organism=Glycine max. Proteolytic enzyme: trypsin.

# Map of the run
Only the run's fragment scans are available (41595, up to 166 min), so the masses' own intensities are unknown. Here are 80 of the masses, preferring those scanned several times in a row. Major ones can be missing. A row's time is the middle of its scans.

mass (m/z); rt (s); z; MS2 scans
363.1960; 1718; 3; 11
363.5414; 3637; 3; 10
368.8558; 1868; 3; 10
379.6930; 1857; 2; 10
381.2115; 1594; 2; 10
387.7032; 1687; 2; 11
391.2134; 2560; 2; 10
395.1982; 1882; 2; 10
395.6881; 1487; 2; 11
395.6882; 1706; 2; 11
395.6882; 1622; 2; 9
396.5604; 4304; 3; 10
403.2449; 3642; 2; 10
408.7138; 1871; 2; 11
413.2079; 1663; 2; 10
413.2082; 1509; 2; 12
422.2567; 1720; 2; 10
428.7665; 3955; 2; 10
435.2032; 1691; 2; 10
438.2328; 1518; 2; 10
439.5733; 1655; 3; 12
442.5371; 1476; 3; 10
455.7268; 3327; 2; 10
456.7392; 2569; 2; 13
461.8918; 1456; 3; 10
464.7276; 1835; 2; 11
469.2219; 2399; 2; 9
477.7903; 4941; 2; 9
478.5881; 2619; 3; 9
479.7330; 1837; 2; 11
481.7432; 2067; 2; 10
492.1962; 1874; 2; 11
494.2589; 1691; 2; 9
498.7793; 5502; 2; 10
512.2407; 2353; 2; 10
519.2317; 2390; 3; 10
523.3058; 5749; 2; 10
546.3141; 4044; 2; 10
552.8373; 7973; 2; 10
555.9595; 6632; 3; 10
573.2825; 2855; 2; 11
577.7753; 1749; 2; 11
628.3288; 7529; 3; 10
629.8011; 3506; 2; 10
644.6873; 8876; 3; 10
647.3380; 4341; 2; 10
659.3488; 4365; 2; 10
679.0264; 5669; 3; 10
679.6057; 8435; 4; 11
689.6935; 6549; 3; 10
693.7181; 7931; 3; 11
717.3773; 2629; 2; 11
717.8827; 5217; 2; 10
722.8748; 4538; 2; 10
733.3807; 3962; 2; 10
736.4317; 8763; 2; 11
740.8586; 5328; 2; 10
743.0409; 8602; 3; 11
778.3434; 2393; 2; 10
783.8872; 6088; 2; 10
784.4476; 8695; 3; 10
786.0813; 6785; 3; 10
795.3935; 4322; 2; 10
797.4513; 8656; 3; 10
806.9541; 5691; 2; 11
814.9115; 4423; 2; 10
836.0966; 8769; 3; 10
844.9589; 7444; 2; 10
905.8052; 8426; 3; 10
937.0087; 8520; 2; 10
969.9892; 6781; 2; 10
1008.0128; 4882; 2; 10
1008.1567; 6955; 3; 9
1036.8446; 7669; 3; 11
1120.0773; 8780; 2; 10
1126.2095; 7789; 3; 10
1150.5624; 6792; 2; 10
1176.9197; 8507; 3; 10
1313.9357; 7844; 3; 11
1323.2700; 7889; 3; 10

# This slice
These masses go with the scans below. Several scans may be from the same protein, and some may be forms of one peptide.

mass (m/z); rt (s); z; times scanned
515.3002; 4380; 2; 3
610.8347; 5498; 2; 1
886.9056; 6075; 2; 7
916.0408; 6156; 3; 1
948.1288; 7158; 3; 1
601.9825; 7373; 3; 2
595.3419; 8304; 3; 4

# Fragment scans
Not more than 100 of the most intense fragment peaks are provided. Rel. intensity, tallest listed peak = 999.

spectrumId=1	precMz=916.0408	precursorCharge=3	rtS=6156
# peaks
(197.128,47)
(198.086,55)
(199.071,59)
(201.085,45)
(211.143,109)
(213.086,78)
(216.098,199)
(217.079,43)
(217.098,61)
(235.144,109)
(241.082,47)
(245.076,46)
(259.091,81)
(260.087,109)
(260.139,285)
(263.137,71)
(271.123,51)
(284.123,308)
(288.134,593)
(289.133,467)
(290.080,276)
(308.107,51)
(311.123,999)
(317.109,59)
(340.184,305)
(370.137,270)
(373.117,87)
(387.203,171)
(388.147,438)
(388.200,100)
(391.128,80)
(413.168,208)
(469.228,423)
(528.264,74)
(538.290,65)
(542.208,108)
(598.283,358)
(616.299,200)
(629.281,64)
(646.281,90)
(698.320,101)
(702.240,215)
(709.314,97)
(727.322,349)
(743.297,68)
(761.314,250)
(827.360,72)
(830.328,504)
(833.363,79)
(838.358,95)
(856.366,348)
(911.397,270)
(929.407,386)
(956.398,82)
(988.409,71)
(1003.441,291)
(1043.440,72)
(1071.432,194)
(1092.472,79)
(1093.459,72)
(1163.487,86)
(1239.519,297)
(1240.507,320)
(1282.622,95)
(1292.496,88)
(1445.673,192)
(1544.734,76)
Assigned peaks: 311.12 y2; 538.29 y4; 698.32 y5; 827.36 y6; 956.40 y7; 1071.43 y8; 1239.52 y10; 216.10 b3; 388.15 b5; 598.28 b7; 727.32 b8; 856.37 b9; 1003.44 b10; 1163.49 b11; 1292.50 b12; 198.09 b3-H2O; 370.14 b5-H2O; 709.31 b8-H2O; 838.36 b9-H2O; 260.09 int SGD; 284.12 int PAD; 317.11 int GSGD; 340.18 int PLE; 373.12 int C[Carbamidomethyl]ET-H2O; 388.20 int C[Carbamidomethyl]KV; 391.13 int C[Carbamidomethyl]ET; 413.17 int PADE; 469.23 int PLEE; 542.21 int PADEE; 616.30 int PLEEF; 702.24 int PADEEC[Carbamidomethyl]
Assignment: AGSGDPLEEFC[Carbamidomethyl]ETNPADEEC[Carbamidomethyl]KVYE [near certain]
Source protein: Glyceraldehyde-3-phosphate dehydrogenase (LOC732571, I1K7A7)

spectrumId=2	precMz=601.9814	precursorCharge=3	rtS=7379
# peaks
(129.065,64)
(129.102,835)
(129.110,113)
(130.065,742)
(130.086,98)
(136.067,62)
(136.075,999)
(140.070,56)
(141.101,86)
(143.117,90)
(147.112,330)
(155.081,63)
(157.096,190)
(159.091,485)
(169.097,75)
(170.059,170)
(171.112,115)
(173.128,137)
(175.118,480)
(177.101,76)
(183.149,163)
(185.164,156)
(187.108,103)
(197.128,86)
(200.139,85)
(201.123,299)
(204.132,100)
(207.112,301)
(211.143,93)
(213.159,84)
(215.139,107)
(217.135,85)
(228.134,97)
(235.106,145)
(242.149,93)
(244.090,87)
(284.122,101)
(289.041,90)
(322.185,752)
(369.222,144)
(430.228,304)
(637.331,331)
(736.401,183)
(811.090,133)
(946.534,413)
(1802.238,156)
Assigned peaks: 175.12 y1; 322.19 y2; 637.33 y5; 736.40 y6; 946.53 y8; 157.10 b2; 129.10 a2
Assignment: GVLDVC[Carbamidomethyl]DVPLVSIDFR [very likely]
Source protein: Glyceraldehyde-3-phosphate dehydrogenase (LOC732571, I1K7A7)

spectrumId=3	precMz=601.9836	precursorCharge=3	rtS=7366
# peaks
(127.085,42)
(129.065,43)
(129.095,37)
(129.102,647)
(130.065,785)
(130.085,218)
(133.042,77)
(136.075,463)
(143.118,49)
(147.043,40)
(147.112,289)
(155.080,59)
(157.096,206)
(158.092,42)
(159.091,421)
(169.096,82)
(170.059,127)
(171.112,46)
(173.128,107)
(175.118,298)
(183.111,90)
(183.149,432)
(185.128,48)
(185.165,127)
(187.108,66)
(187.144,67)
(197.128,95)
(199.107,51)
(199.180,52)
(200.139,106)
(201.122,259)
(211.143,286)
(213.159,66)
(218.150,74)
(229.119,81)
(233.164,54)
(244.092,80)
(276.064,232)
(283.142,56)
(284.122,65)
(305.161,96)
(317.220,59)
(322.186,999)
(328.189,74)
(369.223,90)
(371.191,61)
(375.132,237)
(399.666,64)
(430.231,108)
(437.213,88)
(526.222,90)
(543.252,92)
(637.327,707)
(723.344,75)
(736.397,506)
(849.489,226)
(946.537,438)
Same precursor as scan 2 and at about the same time. The peaks in common include that scan's b2, y1, y2, y5, y6 and y8.
Assigned peaks: 175.12 y1; 322.19 y2; 437.21 y3; 637.33 y5; 736.40 y6; 849.49 y7; 946.54 y8; 157.10 b2; 158.09 y1-NH3; 305.16 y2-NH3; 129.10 a2; 169.10 int VS-H2O; 173.13 int SI-CO; 183.11 int SI-H2O; 183.15 int PL-CO; 185.17 int VL-CO; 187.11 int VS; 197.13 int VP; 201.12 int SI; 211.14 int PL; 213.16 int VL; 229.12 int LD; 276.06 int C[Carbamidomethyl]D; 375.13 int DVC[Carbamidomethyl]; 133.04 immonium C(cam)
Assignment: GVLDVC[Carbamidomethyl]DVPLVSIDFR [near certain]
Source protein: Glyceraldehyde-3-phosphate dehydrogenase (LOC732571, I1K7A7)

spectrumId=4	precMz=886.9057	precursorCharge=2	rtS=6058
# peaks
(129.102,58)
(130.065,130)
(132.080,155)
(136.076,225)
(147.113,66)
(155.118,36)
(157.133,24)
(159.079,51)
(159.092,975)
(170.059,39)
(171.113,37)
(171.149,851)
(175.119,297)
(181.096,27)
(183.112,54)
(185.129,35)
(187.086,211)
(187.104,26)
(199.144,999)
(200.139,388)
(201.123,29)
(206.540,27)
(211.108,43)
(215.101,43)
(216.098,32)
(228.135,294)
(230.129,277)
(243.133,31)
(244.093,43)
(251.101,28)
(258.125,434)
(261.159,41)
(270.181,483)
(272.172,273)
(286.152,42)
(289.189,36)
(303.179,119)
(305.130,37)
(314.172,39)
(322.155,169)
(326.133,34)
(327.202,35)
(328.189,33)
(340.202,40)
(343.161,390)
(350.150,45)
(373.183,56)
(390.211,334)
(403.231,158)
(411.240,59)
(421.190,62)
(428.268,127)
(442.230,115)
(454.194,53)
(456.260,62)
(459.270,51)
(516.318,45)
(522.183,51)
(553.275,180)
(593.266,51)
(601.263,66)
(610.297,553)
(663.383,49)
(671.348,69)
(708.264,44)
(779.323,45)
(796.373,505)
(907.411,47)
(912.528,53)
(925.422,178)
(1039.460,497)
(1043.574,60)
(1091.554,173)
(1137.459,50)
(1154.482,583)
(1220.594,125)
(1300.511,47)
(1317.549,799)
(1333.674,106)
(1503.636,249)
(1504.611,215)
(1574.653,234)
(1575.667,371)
Assigned peaks: 175.12 y1; 303.18 y2; 390.21 y3; 553.28 y4; 610.30 y5; 796.37 y6; 925.42 y7; 1039.46 y8; 1154.48 y9; 1317.55 y10; 1503.64 y11; 1574.65 y12; 199.14 b2; 270.18 b3; 456.26 b4; 286.15 y2-NH3; 373.18 y3-NH3; 593.27 y5-NH3; 907.41 y7-H2O; 1137.46 y9-NH3; 1300.51 y10-NH3; 779.32 y12-NH3^2+; 171.15 a2; 428.27 a4; 171.11 int VA; 216.10 int SQ; 230.13 int AW-CO; 244.09 int NE; 251.10 int YS; 258.13 int AW; 322.16 int WY-CO; 350.15 int WY; 421.19 int AWY; 522.18 int YDNE; 136.08 immonium Y; 159.09 immonium W; 1575.67 y12 iso1
Assignment: VVAWYDNEWGYSQR [near certain]
Source protein: Glyceraldehyde-3-phosphate dehydrogenase (LOC732571, I1K7A7)

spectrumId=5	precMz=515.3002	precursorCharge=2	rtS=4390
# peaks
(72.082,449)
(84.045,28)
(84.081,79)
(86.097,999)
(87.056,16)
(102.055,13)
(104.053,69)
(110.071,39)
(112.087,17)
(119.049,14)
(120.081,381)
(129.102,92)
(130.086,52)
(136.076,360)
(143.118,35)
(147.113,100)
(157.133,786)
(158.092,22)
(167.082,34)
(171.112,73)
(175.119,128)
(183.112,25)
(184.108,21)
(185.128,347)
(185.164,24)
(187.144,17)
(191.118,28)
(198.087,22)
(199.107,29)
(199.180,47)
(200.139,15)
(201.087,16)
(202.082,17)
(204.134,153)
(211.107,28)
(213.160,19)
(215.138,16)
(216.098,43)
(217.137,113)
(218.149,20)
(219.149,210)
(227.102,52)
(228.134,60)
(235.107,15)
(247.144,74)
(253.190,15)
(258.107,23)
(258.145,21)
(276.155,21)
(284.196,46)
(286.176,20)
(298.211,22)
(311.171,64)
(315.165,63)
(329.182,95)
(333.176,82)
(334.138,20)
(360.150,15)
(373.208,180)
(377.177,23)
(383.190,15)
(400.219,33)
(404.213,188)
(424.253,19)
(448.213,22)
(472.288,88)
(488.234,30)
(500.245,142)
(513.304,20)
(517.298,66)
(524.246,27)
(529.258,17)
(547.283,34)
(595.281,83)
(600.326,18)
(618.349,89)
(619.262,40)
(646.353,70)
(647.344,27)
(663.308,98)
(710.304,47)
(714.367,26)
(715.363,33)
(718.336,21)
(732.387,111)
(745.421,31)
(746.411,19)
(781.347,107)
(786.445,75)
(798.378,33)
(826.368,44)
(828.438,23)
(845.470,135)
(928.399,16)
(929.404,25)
Assigned peaks: 147.11 y1; 204.13 y2; 333.18 y3; 404.21 y4; 517.30 y5; 618.35 y6; 732.39 y7; 845.47 y8; 185.13 b2; 298.21 b3; 513.30 b5; 129.10 y1-H2O; 130.09 y1-NH3; 315.17 y3-H2O; 715.36 y7-NH3; 828.44 y8-NH3; 157.13 a2; 187.14 int TI-CO; 198.09 int NT-H2O; 200.14 int LN-CO; 201.09 int AE; 215.14 int TI; 216.10 int NT; 228.13 int LN; 258.11 int AEG; 286.18 int TIA; 311.17 int LNT-H2O; 329.18 int LNT; 400.22 int NTIA; 84.05 immonium E-H2O; 84.08 immonium K-NH3; 86.10 immonium L/I; 87.06 immonium N; 102.06 immonium E
Assignment: AILNTIAEGK [near certain]
Source protein: Isopropylmalate dehydrogenase-like domain-containing protein (LOC100811326, I1LZ93)
Apparently also in the isolation window: VFADAFSDR [z=2] - 175.12 y1; 247.14 b2; 377.18 y3; 524.25 y4; 595.28 y5; 710.30 y6; 781.35 y7

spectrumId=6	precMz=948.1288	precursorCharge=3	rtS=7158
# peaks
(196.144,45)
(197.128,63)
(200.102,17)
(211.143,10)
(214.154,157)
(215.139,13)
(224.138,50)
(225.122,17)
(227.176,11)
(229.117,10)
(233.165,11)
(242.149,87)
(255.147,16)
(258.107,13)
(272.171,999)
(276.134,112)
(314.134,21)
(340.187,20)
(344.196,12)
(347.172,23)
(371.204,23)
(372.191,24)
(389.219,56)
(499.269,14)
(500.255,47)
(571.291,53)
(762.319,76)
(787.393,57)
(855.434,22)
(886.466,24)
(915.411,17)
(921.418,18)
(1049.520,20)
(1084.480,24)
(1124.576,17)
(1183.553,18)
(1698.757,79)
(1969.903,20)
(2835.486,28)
Assigned peaks: 272.17 y2; 787.39 y7; 886.47 y8; 1049.52 y9; 1969.90 y16; 242.15 b2; 389.22 b3; 255.15 y2-NH3; 224.14 b2-H2O; 225.12 b2-NH3; 371.20 b3-H2O; 372.19 b3-NH3; 499.27 b4-H2O; 500.26 b4-NH3; 571.29 b5-NH3; 855.43 b8-H2O; 214.15 a2; 197.13 int VP; 200.10 int QA; 211.14 int PI; 229.12 int ID; 258.11 int AAD; 276.13 int FQ; 340.19 int PIE; 347.17 int FQA
Assignment: QIFQAADVPIEWEEHYVGTEIDPR [very likely]
Source protein: Isopropylmalate dehydrogenase-like domain-containing protein (LOC100811326, I1LZ93)

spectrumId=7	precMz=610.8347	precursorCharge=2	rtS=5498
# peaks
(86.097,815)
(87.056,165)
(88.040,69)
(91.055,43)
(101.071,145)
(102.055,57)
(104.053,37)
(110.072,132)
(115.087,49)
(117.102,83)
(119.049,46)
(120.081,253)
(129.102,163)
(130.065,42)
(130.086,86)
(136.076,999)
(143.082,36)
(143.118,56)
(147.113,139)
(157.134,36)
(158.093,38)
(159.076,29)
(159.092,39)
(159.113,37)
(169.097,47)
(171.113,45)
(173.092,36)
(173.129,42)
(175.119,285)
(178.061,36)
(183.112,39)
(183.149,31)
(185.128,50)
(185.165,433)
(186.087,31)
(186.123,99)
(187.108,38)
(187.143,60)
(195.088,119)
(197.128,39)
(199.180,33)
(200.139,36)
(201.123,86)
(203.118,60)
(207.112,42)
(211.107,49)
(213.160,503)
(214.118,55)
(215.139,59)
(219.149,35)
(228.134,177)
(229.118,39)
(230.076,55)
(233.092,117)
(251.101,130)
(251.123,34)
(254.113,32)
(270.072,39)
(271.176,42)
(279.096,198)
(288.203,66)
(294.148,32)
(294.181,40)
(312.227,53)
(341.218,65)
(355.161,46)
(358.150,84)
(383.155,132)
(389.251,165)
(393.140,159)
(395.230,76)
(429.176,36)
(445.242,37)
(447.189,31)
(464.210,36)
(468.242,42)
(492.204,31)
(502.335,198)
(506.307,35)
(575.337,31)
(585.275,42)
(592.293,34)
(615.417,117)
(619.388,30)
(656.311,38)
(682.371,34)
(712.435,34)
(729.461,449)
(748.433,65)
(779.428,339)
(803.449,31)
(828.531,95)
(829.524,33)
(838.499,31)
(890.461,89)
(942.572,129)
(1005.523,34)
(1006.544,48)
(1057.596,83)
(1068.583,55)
Assigned peaks: 175.12 y1; 288.20 y2; 389.25 y3; 502.34 y4; 615.42 y5; 729.46 y6; 828.53 y7; 942.57 y8; 1057.60 y9; 279.10 b2; 393.14 b3; 492.20 b4; 158.09 y1-NH3; 271.18 y2-NH3; 712.44 y6-NH3; 251.10 a2; 464.21 a4; 186.12 int NV-CO; 187.14 int IT-CO; 197.13 int IT-H2O; 200.14 int NL-CO; 214.12 int NV; 215.14 int IT; 228.13 int NL; 230.08 int DN; 341.22 int NLI; 86.10 immonium L/I; 87.06 immonium N; 88.04 immonium D; 136.08 immonium Y
Assignment: YDNVNLITIR [near certain]
Source protein: Isopropylmalate dehydrogenase-like domain-containing protein (LOC100811326, I1LZ93)

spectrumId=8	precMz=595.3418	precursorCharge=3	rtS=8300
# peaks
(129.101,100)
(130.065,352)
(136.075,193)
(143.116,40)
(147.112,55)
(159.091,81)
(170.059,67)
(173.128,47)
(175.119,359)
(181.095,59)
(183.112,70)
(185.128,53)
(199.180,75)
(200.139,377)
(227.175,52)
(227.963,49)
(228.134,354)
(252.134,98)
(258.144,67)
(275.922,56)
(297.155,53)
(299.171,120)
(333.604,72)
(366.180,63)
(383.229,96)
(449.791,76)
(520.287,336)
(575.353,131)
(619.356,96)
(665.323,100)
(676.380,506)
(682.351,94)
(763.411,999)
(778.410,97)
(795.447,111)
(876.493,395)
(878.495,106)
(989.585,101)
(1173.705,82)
Assigned peaks: 175.12 y1; 520.29 y4; 619.36 y5; 676.38 y6; 763.41 y7; 876.49 y8; 989.59 y9; 1173.71 y11; 228.13 b2; 299.17 b3; 682.35 b7; 795.45 b8; 252.13 y4-NH3^2+; 665.32 b7-NH3; 778.41 b8-NH3; 200.14 a2; 185.13 int LA; 199.18 int LL-CO; 227.18 int LL; 258.14 int LSG; 383.23 int PTAL
Assignment: NLANPTALLLSGVTMLR [near certain]
Source protein: Isopropylmalate dehydrogenase-like domain-containing protein (LOC100811326, I1LZ93)

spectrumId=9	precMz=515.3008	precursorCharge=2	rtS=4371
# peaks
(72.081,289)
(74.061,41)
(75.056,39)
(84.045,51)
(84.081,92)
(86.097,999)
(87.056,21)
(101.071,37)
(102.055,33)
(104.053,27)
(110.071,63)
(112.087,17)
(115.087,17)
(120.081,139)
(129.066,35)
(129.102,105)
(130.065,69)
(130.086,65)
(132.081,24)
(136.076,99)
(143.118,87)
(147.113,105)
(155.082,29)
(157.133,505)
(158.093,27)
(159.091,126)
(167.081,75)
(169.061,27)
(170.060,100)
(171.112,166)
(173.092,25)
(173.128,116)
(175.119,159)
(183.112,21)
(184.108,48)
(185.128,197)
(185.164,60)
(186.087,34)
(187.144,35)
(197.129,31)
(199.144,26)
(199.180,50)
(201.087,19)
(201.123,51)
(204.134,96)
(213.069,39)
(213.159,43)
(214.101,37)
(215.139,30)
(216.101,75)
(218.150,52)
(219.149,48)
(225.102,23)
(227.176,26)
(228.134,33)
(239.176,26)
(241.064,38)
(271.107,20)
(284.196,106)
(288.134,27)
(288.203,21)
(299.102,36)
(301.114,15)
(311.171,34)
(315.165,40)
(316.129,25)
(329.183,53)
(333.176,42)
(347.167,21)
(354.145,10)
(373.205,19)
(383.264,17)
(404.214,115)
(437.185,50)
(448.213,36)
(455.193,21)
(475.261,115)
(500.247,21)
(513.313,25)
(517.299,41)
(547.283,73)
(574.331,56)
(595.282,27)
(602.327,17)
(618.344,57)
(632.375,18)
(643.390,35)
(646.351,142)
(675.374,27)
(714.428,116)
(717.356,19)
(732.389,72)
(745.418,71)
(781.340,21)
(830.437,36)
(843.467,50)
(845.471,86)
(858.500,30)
Same precursor as scan 5 and at about the same time. The peaks in common include scan 5's y1, y2, y3, y4, y5, y6, y7 and y8.
Assigned peaks: 147.11 y1; 204.13 y2; 333.18 y3; 404.21 y4; 517.30 y5; 618.34 y6; 732.39 y7; 845.47 y8; 185.13 b2; 129.10 y1-H2O; 130.09 y1-NH3; 315.17 y3-H2O; 157.13 a2; 311.17 int LNT-H2O; 329.18 int LNT; 74.06 immonium T; 84.05 immonium E-H2O; 84.08 immonium K-NH3; 86.10 immonium L/I; 87.06 immonium N; 102.06 immonium E
Assignment: AILNTIAEGK [near certain]
Source protein: Isopropylmalate dehydrogenase-like domain-containing protein (LOC100811326, I1LZ93)
Apparently also in the isolation window: VALVVVTGDR [z=2] - 171.11 b2; 175.12 y1; 284.20 b3; 347.17 y3; 383.26 b4; 448.21 y4; 547.28 y5; 646.35 y6; 745.42 y7; 858.50 y8

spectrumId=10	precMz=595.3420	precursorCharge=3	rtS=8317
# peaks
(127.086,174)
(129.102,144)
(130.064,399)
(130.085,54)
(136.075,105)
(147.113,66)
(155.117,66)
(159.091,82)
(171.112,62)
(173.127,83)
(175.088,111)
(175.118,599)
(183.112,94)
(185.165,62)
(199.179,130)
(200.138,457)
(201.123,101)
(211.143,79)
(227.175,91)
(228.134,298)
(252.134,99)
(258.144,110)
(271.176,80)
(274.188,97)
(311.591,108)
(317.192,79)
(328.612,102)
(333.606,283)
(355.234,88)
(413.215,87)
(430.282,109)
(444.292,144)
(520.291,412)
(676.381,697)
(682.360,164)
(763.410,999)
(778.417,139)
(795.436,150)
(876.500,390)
The same precursor as scan 8 and at about the same time. Shared peaks include that scan's b2, b7, b8, y1, y4, y6, y7 and y8.
Assigned peaks: 175.12 y1; 520.29 y4; 676.38 y6; 763.41 y7; 876.50 y8; 228.13 b2; 413.22 b4; 682.36 b7; 795.44 b8; 252.13 y4-NH3^2+; 778.42 b8-NH3; 200.14 a2; 271.18 a3; 173.13 int LS-CO; 183.11 int LS-H2O; 199.18 int LL-CO; 201.12 int LS; 227.18 int LL; 258.14 int LSG
Assignment: NLANPTALLLSGVTMLR [near certain]
Source protein: Isopropylmalate dehydrogenase-like domain-containing protein (LOC100811326, I1LZ93)

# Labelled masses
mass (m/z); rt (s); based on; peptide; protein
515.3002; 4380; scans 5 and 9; AILNTIAEGK; Isopropylmalate dehydrogenase-like domain-containing protein (I1LZ93)
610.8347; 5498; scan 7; YDNVNLITIR; Isopropylmalate dehydrogenase-like domain-containing protein (I1LZ93)
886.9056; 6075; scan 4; VVAWYDNEWGYSQR; Glyceraldehyde-3-phosphate dehydrogenase (I1K7A7)
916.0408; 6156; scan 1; AGSGDPLEEFC[Carbamidomethyl]ETNPADEEC[Carbamidomethyl]KVYE; Glyceraldehyde-3-phosphate dehydrogenase (I1K7A7)
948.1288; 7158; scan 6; QIFQAADVPIEWEEHYVGTEIDPR; Isopropylmalate dehydrogenase-like domain-containing protein (I1LZ93)
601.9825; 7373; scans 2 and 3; GVLDVC[Carbamidomethyl]DVPLVSIDFR; Glyceraldehyde-3-phosphate dehydrogenase (I1K7A7)
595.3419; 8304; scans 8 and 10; NLANPTALLLSGVTMLR; Isopropylmalate dehydrogenase-like domain-containing protein (I1LZ93)

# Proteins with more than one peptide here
- Scans 1, 2, 3 and 4: 3 peptides of Glyceraldehyde-3-phosphate dehydrogenase (LOC732571, I1K7A7). These scans cover residues 361-376, 399-412 and 430-453 of its 453 residues.
- Scans 5, 6, 7, 8, 9 and 10: 4 peptides of Isopropylmalate dehydrogenase-like domain-containing protein (LOC100811326, I1LZ93). These scans cover residues 51-74, 136-145, 299-315 and 329-338 of its 361 residues.